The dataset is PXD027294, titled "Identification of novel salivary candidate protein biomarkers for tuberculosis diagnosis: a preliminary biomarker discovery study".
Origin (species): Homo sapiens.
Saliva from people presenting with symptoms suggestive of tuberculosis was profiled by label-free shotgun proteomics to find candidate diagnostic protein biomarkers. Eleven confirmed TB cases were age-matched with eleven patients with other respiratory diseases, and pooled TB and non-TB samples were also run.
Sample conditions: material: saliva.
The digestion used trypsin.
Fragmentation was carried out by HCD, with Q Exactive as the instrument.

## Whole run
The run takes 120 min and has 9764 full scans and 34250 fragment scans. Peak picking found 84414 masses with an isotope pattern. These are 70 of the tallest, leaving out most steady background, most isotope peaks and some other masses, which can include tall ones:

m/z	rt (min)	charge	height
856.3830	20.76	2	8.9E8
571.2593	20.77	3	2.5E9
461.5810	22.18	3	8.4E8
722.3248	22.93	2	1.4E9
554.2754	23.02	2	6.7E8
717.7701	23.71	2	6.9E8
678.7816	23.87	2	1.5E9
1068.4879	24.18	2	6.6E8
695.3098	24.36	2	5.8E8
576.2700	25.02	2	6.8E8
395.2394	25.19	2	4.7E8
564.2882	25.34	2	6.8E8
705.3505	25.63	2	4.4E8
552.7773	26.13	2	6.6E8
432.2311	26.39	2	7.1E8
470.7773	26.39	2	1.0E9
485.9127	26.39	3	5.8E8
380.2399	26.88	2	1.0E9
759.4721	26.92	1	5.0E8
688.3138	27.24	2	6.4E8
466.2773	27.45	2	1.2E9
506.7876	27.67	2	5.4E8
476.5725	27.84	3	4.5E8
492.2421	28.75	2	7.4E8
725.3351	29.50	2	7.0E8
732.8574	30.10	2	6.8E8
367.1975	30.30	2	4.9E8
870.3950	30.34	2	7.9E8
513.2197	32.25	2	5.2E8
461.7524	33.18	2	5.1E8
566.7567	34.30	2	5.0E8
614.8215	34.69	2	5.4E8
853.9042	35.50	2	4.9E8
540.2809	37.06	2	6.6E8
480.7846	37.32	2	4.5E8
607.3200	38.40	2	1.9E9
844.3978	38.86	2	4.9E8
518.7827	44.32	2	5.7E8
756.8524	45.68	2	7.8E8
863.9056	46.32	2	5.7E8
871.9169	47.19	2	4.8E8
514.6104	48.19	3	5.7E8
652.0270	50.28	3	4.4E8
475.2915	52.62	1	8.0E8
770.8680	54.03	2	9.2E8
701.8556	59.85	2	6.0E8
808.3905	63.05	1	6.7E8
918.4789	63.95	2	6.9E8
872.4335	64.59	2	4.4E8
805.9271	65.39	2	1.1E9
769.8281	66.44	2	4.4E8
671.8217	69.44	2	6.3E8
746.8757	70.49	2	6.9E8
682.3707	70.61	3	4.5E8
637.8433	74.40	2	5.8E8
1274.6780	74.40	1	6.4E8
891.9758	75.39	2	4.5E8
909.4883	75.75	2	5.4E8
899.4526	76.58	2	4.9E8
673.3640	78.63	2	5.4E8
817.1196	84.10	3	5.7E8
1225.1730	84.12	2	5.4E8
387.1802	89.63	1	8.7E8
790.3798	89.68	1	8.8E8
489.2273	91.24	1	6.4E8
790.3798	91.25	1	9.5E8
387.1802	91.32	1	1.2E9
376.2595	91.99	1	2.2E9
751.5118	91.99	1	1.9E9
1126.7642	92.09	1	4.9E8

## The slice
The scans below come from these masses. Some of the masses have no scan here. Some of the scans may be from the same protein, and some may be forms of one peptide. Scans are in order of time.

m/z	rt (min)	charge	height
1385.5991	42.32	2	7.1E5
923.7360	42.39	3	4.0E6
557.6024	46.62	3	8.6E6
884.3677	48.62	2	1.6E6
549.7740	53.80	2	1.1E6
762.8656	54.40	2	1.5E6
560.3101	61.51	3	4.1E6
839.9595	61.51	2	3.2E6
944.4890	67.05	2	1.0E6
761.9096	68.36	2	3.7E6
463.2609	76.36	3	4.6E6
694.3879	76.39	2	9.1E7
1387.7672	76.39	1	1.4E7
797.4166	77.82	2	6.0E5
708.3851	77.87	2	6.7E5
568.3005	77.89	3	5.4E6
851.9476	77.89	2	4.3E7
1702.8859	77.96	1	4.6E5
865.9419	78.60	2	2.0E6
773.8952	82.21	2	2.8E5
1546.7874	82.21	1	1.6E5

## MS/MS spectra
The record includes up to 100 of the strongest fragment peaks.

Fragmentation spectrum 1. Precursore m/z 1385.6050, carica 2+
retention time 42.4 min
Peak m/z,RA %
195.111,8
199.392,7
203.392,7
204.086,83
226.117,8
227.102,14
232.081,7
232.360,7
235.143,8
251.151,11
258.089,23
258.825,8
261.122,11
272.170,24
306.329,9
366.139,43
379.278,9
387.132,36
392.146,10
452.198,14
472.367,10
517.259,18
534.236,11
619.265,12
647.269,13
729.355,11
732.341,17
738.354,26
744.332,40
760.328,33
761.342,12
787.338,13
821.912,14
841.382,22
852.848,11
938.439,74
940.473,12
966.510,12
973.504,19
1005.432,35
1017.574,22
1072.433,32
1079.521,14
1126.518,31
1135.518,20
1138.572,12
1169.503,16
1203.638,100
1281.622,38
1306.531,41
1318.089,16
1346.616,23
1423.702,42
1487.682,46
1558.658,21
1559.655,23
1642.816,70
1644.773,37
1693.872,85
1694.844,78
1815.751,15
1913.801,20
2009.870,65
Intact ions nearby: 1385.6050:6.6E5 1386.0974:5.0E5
Peak annotations: y5 647.269, y6 +P 744.332, y7 +P 841.382, y8 +P 938.439, y13 1558.658, y15 +PC(+57.02) 1815.751, y17 +PP 2009.870, y17^2 1005.432, b2 +C(+57.02)P 258.089, b3 +E 387.132, b6 +PYL 760.328, y13 iso1 1559.655
Candidates:
* C(+57.02)PEPYLPPPC(+57.02)PPEHC(+57.02)PPPPC(+57.02)QDK selected as M+1 (prob. 0.90)
Protein: Small proline-rich protein 2G (SPRR2G, Q9BYE4)

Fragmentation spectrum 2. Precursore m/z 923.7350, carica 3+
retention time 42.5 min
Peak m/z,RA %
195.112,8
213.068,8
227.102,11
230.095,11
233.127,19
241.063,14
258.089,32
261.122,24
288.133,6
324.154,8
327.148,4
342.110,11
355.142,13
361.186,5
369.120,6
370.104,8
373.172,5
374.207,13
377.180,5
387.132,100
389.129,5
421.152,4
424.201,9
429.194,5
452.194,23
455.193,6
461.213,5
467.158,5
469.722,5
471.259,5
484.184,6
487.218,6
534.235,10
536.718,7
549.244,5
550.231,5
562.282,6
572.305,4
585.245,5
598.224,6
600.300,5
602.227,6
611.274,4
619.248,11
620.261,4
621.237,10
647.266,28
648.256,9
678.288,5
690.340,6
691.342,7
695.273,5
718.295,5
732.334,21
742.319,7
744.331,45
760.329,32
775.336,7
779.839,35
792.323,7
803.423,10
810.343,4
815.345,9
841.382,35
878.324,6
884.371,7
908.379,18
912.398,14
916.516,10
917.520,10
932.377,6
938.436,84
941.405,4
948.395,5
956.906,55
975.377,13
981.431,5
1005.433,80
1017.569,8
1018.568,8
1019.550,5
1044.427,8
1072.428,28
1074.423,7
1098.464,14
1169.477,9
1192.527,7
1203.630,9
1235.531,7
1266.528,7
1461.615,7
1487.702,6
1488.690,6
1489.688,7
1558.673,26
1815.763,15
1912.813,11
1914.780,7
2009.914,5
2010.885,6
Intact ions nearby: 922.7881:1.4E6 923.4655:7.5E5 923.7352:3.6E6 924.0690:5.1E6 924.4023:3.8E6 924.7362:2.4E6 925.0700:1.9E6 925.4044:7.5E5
Peak annotations: y4 550.231, y6 +PP 744.331, y7 +P 841.382, y8 +P 938.436, y8^2 469.722, y9 +C(+57.02) 1098.464, y10 +H 1235.531, y12 +PE 1461.615, y13 +P 1558.673, y13^2 779.839, y15 +PC(+57.02) 1815.763, y15^2 908.379, y16 +P 1912.813, y16^2 956.906, y17^2 +P 1005.433, b2 +C(+57.02)P 258.089, b3 +E 387.132, b4 +P 484.184, b6 +YL 760.329, y3-17 373.172, y8-17^2 461.213, y16-17^2 948.395, b3-18 369.120, b6-18 742.319, a2 230.095, a6 732.334, int. PP 195.112, int. PE 227.102, int. PY-28 233.127, int. PY 261.122, int. PEP 324.154, int. PPC(+57.02) 355.142, int. PYL 374.207, int. PPPC(+57.02) 452.194, int. PYLP 471.259, int. PEPY 487.218, int. PPPC(+57.02)P 549.244, int. PPC(+57.02)QD 598.224, int. PEPYL 600.300, int. PPC(+57.02)PPE 678.288, int. PC(+57.02)PPEH 718.295
Candidates:
* C(+57.02)PEPYLPPPC(+57.02)PPEHC(+57.02)PPPPC(+57.02)QDK (prob. 0.99)
Protein: Small proline-rich protein 2G (SPRR2G, Q9BYE4)

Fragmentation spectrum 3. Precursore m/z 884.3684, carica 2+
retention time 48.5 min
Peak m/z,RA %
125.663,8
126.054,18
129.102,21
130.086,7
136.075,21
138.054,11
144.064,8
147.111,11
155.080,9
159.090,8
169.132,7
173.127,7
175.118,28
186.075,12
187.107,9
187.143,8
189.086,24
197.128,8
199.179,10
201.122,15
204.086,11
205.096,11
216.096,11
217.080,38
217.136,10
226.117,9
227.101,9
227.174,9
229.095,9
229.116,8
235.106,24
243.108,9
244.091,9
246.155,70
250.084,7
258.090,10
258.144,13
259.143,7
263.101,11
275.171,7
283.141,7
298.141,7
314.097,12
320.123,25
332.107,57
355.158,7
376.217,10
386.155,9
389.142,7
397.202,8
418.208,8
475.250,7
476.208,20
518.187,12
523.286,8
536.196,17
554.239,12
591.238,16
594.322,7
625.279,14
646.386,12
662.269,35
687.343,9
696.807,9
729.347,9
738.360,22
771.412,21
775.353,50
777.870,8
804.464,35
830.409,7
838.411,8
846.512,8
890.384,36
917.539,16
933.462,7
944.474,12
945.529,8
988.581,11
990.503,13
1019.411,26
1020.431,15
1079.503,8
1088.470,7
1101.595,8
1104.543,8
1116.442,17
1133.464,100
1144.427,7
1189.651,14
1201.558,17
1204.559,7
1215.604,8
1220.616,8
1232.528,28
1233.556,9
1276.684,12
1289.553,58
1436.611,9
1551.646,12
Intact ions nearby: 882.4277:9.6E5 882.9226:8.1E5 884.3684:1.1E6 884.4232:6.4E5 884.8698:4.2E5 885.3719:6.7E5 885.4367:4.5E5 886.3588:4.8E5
Peak annotations: y1 +R 175.118, y2 +A 246.155, y4 +S(+27.99)D 476.208, y5 +D 591.238, y6 +A 662.269, y7 +L 775.353, y8 +D 890.384, y10 +NE 1133.464, y11 +V 1232.528, y12 +G 1289.553, y13 +F 1436.611, y14 +D 1551.646, b2 +SE 217.080, b3 +D 332.107, b5 +FG 536.196, y10-17 1116.442, b3-18 314.097, b5-18 518.187, a2 189.086, int. DL-28 201.122, int. FG 205.096, int. NE-28 216.096, int. DL 229.116, int. DF-28 235.106, int. NE 244.091, int. DF 263.101, int. DFG 320.123, int. FGVN 418.208
Candidates:
* SEDFGVNEDLADS(+27.99)DAR (prob. 0.90)
Protein: Annexin A1 (ANXA1, P04083)

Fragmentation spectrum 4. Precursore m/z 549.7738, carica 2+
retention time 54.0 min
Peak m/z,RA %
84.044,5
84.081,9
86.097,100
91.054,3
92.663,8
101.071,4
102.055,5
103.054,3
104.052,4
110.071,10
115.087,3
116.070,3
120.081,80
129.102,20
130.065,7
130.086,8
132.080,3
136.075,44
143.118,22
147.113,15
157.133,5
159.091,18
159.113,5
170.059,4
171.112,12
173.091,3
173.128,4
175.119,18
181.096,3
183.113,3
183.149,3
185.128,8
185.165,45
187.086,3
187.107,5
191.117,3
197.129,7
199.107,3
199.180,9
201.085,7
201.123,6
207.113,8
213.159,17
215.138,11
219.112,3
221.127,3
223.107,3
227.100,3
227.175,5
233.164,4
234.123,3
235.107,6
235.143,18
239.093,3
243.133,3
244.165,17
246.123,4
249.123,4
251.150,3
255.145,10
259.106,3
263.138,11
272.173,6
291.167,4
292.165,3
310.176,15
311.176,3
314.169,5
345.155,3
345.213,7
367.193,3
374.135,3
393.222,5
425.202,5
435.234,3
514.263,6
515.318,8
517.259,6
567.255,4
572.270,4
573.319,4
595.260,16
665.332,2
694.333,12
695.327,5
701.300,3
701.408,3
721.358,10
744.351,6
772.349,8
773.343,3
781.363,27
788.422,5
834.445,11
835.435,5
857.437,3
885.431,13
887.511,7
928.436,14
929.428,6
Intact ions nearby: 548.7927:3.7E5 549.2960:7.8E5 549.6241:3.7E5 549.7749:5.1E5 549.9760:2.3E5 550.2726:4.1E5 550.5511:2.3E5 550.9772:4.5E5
Peak annotations: y1 +R 175.119, y2 +P 272.173, y3 +Y 435.234, y4 +C(+57.02) 595.260, y5 +V 694.333, y6 +S 781.363, y7 +F 928.436, b2 +GL 171.112, y2-17 255.145, a2 143.118, immonium L/I 86.097, immonium F 120.081, immonium Y 136.075
Candidates:
* GLFSVC(+57.02)YPR (prob. 0.99)
Protein: Serine/threonine-protein phosphatase 2A 65 kDa regulatory subunit A alpha isoform (PPP2R1A, P30153) (or a close relative)

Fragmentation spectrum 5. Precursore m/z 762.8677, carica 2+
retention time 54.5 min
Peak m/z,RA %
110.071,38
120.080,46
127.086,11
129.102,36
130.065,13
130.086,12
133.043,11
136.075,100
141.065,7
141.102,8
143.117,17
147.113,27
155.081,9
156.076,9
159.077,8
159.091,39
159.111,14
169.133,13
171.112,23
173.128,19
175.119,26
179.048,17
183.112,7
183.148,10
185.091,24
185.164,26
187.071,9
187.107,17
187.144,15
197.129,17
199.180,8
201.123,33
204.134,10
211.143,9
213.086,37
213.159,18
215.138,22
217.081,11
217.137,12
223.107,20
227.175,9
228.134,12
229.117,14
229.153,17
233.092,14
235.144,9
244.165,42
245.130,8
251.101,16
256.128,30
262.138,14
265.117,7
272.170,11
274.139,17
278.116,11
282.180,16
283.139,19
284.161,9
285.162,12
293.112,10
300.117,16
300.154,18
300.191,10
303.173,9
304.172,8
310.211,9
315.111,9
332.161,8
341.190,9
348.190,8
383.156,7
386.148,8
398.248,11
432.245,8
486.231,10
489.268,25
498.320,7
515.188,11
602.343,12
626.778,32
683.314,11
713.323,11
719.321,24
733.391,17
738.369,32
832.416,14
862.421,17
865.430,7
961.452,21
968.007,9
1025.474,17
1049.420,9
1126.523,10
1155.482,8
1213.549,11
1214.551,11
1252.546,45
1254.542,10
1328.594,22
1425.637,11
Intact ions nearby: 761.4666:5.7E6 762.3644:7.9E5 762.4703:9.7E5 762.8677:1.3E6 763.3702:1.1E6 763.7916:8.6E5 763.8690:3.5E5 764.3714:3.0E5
Peak annotations: y1 +K 147.113, y2 +D 262.138, y4 +GL 432.245, y5 +G 489.268, y6 +I 602.343, y7 +M 733.391, y8 +E 862.421, y9 +Y 1025.474, y10 +T 1126.523, y11 +S 1213.549, y12 +D 1328.594, y13 +P 1425.637, y13^2 713.323, b2 +VP 197.129, y1-18 129.102, y1-17 130.086, a2 169.133, a3 284.161, immonium Y 136.075, y11 iso1 1214.551
Candidates:
* VPDSTYEMIGGLDK (prob. 0.99)
Protein: 26S proteasome regulatory subunit 8 (PSMC5, P62195)

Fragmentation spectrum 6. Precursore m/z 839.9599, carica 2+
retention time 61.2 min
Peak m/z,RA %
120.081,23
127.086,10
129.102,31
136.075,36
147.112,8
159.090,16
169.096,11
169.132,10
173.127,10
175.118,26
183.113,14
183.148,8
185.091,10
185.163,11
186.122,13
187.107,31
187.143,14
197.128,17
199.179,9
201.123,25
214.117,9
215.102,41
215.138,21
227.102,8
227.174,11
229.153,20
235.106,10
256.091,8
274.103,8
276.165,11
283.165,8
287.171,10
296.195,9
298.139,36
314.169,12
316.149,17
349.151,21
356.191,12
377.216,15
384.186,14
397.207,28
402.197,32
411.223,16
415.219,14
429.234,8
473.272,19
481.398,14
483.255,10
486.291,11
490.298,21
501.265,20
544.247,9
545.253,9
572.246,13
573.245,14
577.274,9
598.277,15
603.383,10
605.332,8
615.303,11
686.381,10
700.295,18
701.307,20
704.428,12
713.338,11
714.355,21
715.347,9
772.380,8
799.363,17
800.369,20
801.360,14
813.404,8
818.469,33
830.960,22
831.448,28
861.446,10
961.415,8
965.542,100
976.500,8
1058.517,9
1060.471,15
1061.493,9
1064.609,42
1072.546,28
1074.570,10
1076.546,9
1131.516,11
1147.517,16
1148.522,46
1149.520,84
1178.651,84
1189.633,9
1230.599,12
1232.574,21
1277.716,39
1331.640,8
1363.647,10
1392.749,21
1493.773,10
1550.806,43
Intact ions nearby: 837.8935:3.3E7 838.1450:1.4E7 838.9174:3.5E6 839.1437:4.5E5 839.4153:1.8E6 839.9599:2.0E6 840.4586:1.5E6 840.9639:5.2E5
Peak annotations: y1 +R 175.118, y2 +T 276.165, y3 +T 377.216, y4 +L 490.298, y5 +I 603.383, y6 +T 704.428, y7 +N 818.469, y8 +F 965.542, y9 +V 1064.609, y10 +N 1178.651, y11 +V 1277.716, y12 +D 1392.749, y13 +T 1493.773, y14 +G 1550.806, b2 +KG 186.122, b3 +T 287.171, b4 +D 402.197, b5 +V 501.265, b6 +N 615.303, b8 +VF 861.446, b10 +NT 1076.546, b11 +I 1189.633, y4-17 473.272, b2-17 169.096, b4-18 384.186, b5-18 483.255, b6-17 598.277, b10-18 1058.517, precursor-18^2 830.960, precursor-17^2 831.448, int. GTD-18 256.091, int. GTD 274.103, int. TDV-18 298.139, int. TDV 316.149, immonium F 120.081
Candidates:
* KGTDVNVFNTILTTR (prob. 0.99)
Protein: Annexin A1 (ANXA1, P04083)
Another precursor seems to contribute: GYQVC(+57.02)PVLADIEC(+57.02)R [z=2] - b3 349.151, y4 577.274, y9 1072.546, y10 1232.574, y11 1331.640

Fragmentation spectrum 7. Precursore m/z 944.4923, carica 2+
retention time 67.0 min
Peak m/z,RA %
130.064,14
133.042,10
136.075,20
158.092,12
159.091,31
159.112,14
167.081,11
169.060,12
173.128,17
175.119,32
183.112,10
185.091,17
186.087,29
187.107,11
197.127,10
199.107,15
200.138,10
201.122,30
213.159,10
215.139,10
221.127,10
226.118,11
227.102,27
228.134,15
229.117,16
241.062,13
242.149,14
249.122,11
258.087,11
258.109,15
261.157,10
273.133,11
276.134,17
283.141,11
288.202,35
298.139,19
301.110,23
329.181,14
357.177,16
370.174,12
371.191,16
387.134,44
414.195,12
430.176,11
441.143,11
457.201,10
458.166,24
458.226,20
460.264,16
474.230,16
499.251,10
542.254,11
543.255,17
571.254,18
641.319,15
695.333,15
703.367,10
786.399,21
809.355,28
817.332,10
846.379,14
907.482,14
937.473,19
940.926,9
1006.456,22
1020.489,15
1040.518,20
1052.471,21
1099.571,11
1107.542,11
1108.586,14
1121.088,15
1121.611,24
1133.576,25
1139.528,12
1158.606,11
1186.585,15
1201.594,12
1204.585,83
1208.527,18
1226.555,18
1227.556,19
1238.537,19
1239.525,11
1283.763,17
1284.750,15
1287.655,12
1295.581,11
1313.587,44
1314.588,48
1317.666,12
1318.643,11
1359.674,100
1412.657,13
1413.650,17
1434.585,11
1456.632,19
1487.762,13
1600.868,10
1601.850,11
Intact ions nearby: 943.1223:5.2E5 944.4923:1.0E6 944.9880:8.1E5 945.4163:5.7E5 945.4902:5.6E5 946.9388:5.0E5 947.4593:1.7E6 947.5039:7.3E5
Peak annotations: y7 786.399, y9 +SF 1020.489, y10 +S 1107.542, y11 +P 1204.585, y12 +L 1317.666, b2 +TV 201.122, b3 +Q 329.181, b4 +E 458.226, y11-18 1186.585, b2-18 183.112, a2 173.128
Candidates:
* TVQELLPSSFGPEDLQK (prob. 0.90)
Protein: Cytidine deaminase (CDA, P32320)

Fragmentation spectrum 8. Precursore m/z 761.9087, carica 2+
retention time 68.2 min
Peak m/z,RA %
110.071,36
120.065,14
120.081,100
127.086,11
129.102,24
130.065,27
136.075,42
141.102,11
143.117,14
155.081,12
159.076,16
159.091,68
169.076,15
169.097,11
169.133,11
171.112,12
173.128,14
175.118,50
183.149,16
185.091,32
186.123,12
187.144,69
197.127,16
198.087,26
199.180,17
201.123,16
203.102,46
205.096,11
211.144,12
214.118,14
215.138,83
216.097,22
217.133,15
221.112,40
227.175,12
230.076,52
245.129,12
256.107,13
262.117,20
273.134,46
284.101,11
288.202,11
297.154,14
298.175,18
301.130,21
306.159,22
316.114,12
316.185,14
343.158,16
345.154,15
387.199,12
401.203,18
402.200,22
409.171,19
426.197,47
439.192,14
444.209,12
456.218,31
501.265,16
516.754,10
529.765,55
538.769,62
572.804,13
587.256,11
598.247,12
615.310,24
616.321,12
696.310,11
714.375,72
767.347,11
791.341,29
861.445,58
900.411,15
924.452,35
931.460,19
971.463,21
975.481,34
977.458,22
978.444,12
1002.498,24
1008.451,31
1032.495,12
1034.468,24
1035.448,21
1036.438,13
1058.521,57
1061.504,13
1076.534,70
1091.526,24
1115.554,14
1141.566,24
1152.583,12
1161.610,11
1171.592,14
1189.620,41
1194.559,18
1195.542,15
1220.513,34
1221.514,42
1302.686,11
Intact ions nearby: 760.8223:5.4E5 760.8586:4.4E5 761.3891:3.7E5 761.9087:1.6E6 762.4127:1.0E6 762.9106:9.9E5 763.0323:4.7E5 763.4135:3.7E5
Compared with scan 6, this peptide measures about 156.10 Da lighter. Recurring here: that scan's b2, b4, b5, b6, b8, b10 and b11. Shifted by that mass: scan 6's y2 to 120.065 (y1 here), y3 to 221.112 (y2 here).
Peak annotations: y1 +T 120.065, y2 +T 221.112, b2 +KG 186.123, b4 +TD 402.200, b5 +V 501.265, b6 +N 615.310, b7 +V 714.375, b8 +F 861.445, b9 +N 975.481, b10 +T 1076.534, b10^2 538.769, b11 +I 1189.620, y2-18 203.102, y3-18 316.185, b2-17 169.097, b10-18 1058.521, b10-18^2 529.765, immonium F 120.081
Candidates:
* KGTDVNVFNTILTT (prob. 0.99)
Protein: Annexin A1 (ANXA1, P04083)

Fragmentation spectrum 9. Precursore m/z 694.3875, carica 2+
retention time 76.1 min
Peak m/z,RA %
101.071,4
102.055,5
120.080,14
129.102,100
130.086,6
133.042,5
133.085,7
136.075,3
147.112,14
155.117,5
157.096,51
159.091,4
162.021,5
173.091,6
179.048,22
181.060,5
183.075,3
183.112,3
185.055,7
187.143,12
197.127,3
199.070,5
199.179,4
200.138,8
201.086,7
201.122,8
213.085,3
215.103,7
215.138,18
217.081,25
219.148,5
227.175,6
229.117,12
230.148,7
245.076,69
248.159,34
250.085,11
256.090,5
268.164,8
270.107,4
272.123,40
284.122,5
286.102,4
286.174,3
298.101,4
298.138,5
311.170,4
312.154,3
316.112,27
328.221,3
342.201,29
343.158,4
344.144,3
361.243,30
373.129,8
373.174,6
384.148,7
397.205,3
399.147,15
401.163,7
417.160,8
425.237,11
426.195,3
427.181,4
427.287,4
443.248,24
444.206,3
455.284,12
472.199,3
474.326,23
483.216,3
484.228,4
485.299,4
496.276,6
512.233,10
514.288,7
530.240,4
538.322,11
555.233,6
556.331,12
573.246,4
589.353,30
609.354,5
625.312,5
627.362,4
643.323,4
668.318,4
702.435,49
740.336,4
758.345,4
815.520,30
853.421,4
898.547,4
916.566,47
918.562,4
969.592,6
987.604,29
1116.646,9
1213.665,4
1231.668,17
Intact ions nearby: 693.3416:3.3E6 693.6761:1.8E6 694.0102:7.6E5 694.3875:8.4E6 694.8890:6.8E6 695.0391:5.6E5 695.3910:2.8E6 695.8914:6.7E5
Peak annotations: y1 +K 147.112, y2 +T 248.159, y3 +L 361.243, y4 +I 474.326, y5 +D 589.353, y6 +I 702.435, y7 +I 815.520, y8 +T 916.566, y9 +A 987.604, y10 +E 1116.646, y11 +D 1231.668, b2 +GV 157.096, b3 +D 272.123, b4 +E 401.163, b5 +A 472.199, b6 +T 573.246, y1-17 130.086, y2-18 230.148, y9-18 969.592, y9-18^2 485.299, y11-18 1213.665, b6-18 555.233, b7-18 668.318, a2 129.102, a5 444.206, int. AT 173.091, int. EA-18 183.075, int. TI-28 187.143, int. TI-18 197.127, int. II-28 199.179, int. EA 201.086, int. ID-28 201.122, int. VD 215.103, int. TI 215.138, int. DE-28 217.081, int. II 227.175, int. ID 229.117, int. DE 245.076, int. ATI-18 268.164, int. ATI 286.174, int. DEA-18 298.101, int. DEA 316.112, int. TII 328.221, int. IID 342.201, int. VDE 344.144, int. DEAT 417.160, int. TIID 443.248, int. IIDI 455.284, immonium E 102.055
Candidates:
* GVDEATIIDILTK (prob. 0.99)
Protein: Annexin A1 (ANXA1, P04083)

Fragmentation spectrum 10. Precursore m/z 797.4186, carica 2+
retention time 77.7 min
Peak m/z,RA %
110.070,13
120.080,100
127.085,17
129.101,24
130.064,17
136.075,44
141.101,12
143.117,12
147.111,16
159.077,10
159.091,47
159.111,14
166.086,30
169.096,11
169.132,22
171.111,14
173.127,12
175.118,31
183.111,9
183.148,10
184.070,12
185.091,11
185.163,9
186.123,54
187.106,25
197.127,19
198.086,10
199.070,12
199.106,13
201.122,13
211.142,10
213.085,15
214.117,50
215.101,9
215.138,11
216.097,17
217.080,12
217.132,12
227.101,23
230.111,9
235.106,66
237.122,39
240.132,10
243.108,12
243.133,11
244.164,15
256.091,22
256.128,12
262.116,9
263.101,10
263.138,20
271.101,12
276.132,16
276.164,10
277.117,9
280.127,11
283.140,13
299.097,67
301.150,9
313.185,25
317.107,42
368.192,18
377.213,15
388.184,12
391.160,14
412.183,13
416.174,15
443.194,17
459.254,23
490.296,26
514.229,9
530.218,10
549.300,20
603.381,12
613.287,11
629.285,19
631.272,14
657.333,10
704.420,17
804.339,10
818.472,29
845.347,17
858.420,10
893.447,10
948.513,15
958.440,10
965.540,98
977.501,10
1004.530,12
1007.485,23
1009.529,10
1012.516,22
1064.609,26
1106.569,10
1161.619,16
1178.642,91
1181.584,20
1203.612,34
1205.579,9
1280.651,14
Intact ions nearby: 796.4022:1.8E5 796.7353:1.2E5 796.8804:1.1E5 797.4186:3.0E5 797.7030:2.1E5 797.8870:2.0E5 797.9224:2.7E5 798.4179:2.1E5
Against scan 6, this peptide measures about 85.08 Da lighter. Recurring here: scan 6's y3, y4, y5, y6, y7, y8, y9 and y10. Moved by the same mass: scan 6's b4 to 317.107 (b3 here), b5 to 416.174 (b4 here), b6 to 530.218 (b5 here).
Peak annotations: y1 +R 175.118, y2 +T 276.164, y3 +T 377.213, y4 +L 490.296, y5 +I 603.381, y6 +T 704.420, y7 +N 818.472, y8 +F 965.540, y9 +V 1064.609, y10 +N 1178.642, b3 +(+43.01)-GTD 317.107, b4 +V 416.174, b5 +N 530.218, b6 +V 629.285, y8-17 948.513, y10-17 1161.619, b2-18 184.070, b3-18 299.097, a4 388.184, int. VNV 313.185, immonium F 120.080
Candidates:
* (+43.01)-GTDVNVFNTILTTR (prob. 0.90)
Protein: Annexin A1 (ANXA1, P04083)

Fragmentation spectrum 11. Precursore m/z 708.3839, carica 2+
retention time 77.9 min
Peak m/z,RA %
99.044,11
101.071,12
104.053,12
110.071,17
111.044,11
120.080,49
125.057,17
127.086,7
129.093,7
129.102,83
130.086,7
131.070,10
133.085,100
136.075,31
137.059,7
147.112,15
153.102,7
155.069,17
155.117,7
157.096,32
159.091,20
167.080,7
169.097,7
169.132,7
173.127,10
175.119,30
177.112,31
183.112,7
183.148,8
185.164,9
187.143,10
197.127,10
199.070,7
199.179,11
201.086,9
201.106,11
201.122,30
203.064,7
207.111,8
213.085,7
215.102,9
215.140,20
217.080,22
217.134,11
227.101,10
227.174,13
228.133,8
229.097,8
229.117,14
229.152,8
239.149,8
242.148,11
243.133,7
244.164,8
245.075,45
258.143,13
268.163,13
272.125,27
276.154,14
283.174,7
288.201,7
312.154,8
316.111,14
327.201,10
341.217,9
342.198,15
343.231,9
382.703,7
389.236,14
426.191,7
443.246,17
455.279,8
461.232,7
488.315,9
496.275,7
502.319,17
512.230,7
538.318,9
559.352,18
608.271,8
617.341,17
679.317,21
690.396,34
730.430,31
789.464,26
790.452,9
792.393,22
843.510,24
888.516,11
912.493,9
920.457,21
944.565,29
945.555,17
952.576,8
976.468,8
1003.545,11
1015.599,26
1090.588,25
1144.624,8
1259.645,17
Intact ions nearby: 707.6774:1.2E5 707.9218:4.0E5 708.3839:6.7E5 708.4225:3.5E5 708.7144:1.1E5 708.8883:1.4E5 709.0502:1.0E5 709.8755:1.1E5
Relative to scan 9, this peptide measures about 27.99 Da heavier. The peaks in common include that scan's b2, b3 and y1. Moved by the same mass: scan 9's y2 to 276.154, y3 to 389.236, y4 to 502.319, y5 to 617.341, y6 to 730.430.
Peak annotations: y1 +K 147.112, y2 +T(+27.99) 276.154, y3 +L 389.236, y4 +I 502.319, y5 +D 617.341, y6 +I 730.430, y7 +I 843.510, y8 +T 944.565, y9 +A 1015.599, y10 +E 1144.624, y11 +D 1259.645, b2 +GV 157.096, b3 +D 272.125, y1-17 130.086, y2-18 258.143, a2 129.102, int. DEA 316.111, int. IID 342.198, int. TIID 443.246
Candidates:
* GVDEATIIDILT(+27.99)K (prob. 0.90)
Protein: Annexin A1 (ANXA1, P04083)

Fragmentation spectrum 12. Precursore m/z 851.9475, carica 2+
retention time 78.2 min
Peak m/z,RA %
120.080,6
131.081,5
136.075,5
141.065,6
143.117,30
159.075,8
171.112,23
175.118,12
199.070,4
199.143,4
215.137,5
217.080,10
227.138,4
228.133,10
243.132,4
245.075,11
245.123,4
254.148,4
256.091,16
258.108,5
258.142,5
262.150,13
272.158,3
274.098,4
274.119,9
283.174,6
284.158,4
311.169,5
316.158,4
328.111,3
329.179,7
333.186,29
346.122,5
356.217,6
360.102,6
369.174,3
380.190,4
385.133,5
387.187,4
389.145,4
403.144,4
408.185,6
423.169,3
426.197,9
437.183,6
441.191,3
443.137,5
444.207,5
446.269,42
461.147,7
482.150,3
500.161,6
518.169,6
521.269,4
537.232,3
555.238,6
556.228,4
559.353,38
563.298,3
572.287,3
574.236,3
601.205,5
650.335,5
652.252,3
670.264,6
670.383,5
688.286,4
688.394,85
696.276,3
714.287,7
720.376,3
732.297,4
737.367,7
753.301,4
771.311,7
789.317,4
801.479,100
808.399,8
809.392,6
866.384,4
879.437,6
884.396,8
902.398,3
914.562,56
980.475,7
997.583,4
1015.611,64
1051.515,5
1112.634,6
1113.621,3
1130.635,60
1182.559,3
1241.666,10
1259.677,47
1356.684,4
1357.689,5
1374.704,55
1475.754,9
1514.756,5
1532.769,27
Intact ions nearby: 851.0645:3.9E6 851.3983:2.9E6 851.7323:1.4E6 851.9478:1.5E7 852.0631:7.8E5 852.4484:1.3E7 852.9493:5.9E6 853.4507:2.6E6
Peak annotations: y1 +R 175.118, y2 +S 262.150, y3 +A 333.186, y4 +L 446.269, y5 +I 559.353, y6 +E 688.394, y7 +I 801.479, y8 +L 914.562, y9 +T 1015.611, y10 +D 1130.635, y11 +E 1259.677, y12 +D 1374.704, y13 +T 1475.754, y14 +G 1532.769, b2 +GL 171.112, b3 +G 228.133, b4 +T 329.179, b5 +D 444.207, b8 +EDT 789.317, b9 +L 902.398, y2-17 245.123, y3-17 316.158, y6-18 670.383, y10-18 1112.634, y11-18 1241.666, y12-18 1356.684, y14-18 1514.756, b4-18 311.169, b5-18 426.197, b6-18 555.238, b7-18 670.264, b8-18 771.311, b9-18 884.396, a2 143.117, int. GT-28 131.081, int. GT-18 141.065, int. GT 159.075, int. TD-18 199.070, int. TL 215.137, int. TD 217.080, int. IE 243.132, int. DE 245.075, int. LGT-18 254.148, int. LGT 272.158, int. TDE-18 328.111, int. TDE 346.122, int. LIE 356.217, int. DED 360.102, int. LGTD 387.187, int. GTDE 403.144, int. TDED 461.147, y12-18 iso1 1357.689
Candidates:
* GLGTDEDTLIEILASR (prob. 0.99)
Protein: Annexin A1 (ANXA1, P04083)
Another precursor seems to contribute: LC(+57.02)YVALDFEQEMATAASSSSLEK [z=3] - b2 274.119, b3 437.183, y5 563.298, y6 650.335, b6 720.376, y7 737.367, y8 808.399, y9 879.437, y11 1051.515, y12 1182.559

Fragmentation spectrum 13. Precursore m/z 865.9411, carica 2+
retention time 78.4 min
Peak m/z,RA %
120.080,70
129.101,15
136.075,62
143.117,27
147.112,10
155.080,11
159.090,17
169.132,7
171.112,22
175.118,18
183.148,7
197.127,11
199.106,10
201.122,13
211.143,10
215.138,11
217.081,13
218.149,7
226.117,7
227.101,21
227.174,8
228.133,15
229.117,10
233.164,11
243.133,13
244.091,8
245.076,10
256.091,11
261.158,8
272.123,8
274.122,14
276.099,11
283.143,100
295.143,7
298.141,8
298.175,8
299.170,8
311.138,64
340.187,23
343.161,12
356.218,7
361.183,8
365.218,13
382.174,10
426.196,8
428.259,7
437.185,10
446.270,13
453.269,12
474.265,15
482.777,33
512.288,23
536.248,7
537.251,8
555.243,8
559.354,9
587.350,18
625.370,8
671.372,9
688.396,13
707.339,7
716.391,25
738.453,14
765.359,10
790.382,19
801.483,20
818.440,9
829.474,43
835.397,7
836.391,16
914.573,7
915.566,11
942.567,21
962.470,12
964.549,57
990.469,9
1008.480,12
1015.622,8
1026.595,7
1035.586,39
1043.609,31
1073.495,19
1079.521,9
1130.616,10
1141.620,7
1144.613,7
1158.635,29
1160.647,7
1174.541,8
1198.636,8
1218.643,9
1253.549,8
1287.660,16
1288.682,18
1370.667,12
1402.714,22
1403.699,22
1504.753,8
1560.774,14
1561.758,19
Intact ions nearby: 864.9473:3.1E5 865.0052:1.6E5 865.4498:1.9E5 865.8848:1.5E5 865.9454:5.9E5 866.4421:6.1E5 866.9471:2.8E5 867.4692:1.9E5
Relative to scan 12, the neutral mass is about 27.99 Da heavier. Shared peaks include that scan's b2, b3 and y1. Moved by the same mass: scan 12's y3 to 361.183, y4 to 474.265, y5 to 587.350, y6 to 716.391, y7 to 829.474.
Peak annotations: y1 +R 175.118, y3 +AS(+27.99) 361.183, y4 +L 474.265, y5 +I 587.350, y6 +E 716.391, y7 +I 829.474, y8 +L 942.567, y9 +T 1043.609, y10 +D 1158.635, y12 +DE 1402.714, y14 +GT 1560.774, b2 +GL 171.112, b3 +G 228.133, y10-17 1141.620, b5-18 426.196, b6-18 555.243, a2 143.117, int. LIE 356.218
Candidates:
* GLGTDEDTLIEILAS(+27.99)R (prob. 0.85)
Protein: Annexin A1 (ANXA1, P04083)

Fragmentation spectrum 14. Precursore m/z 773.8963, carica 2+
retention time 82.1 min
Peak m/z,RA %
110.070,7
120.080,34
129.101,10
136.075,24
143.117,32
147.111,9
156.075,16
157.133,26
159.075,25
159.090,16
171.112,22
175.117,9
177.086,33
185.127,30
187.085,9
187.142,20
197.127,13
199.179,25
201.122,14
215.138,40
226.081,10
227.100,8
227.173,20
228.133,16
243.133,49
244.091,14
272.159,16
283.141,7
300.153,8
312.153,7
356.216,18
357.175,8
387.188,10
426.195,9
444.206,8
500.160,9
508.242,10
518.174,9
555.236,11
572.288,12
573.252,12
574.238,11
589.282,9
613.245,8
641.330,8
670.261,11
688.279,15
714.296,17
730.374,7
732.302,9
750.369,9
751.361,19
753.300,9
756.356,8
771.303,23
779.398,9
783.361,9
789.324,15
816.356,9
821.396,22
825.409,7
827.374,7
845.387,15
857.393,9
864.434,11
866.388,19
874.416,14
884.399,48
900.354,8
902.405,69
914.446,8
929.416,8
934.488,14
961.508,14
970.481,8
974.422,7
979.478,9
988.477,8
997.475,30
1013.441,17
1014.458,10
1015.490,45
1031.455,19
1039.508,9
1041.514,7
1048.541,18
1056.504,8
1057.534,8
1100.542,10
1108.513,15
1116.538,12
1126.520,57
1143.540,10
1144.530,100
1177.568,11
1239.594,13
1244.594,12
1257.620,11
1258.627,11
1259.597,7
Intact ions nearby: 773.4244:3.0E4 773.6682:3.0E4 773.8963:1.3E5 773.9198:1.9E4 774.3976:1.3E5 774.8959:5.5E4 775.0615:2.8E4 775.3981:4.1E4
Compared with scan 12, this peptide measures about 156.10 Da lighter. Shared peaks include that scan's b2, b3, b5, b8 and b9. Moved by the same mass: scan 12's y3 to 177.086 (y2 here).
Peak annotations: y2 +AS 177.086, b2 +GL 171.112, b3 +G 228.133, b5 +TD 444.206, b6 +E 573.252, b7 +D 688.279, b8 +T 789.324, b9 +L 902.405, b10 +I 1015.490, b11 +E 1144.530, b12 +I 1257.620, y2-18 159.075, y3-18 272.159, b5-18 426.195, b6-18 555.236, b7-18 670.261, b8-18 771.303, b9-18 884.399, b10-18 997.475, b11-18 1126.520, b12-18 1239.594, a2 143.117, a9 874.416, a11 1116.538, int. LIE 356.216, int. LGTD 387.188, b12 iso1 1258.627
Candidates:
* GLGTDEDTLIEILAS (prob. 0.99)
Protein: Annexin A1 (ANXA1, P04083)

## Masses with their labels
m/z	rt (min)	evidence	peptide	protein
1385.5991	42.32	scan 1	C(+57.02)PEPYLPPPC(+57.02)PPEHC(+57.02)PPPPC(+57.02)QDK selected as M+1	SPRR2G
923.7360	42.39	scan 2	C(+57.02)PEPYLPPPC(+57.02)PPEHC(+57.02)PPPPC(+57.02)QDK	SPRR2G
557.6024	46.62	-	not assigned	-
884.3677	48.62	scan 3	SEDFGVNEDLADS(+27.99)DAR	ANXA1
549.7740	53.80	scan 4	GLFSVC(+57.02)YPR	PPP2R1A (or a close relative)
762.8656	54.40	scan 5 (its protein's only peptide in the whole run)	VPDSTYEMIGGLDK	PSMC5 (rests on one peptide)
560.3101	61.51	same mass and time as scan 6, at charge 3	KGTDVNVFNTILTTR	ANXA1
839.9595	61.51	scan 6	KGTDVNVFNTILTTR	ANXA1
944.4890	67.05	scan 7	TVQELLPSSFGPEDLQK	CDA
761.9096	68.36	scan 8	KGTDVNVFNTILTT	ANXA1
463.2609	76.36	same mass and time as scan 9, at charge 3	GVDEATIIDILTK	ANXA1
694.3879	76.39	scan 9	GVDEATIIDILTK	ANXA1
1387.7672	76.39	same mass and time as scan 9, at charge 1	GVDEATIIDILTK	ANXA1
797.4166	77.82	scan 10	(+43.01)-GTDVNVFNTILTTR	ANXA1
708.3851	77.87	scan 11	GVDEATIIDILT(+27.99)K	ANXA1
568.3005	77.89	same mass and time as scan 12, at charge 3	GLGTDEDTLIEILASR	ANXA1
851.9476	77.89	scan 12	GLGTDEDTLIEILASR	ANXA1
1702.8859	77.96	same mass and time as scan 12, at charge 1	GLGTDEDTLIEILASR	ANXA1
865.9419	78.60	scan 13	GLGTDEDTLIEILAS(+27.99)R	ANXA1
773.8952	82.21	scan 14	GLGTDEDTLIEILAS	ANXA1
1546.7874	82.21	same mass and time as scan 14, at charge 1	GLGTDEDTLIEILAS	ANXA1

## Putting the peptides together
- Scans 3, 6, 8, 9, 10, 11, 12, 13 and 14: 7 peptides of Annexin A1 (ANXA1, P04083). These scans cover residues 59-71, 129-144, 189-204 and 214-228 of its 346 residues.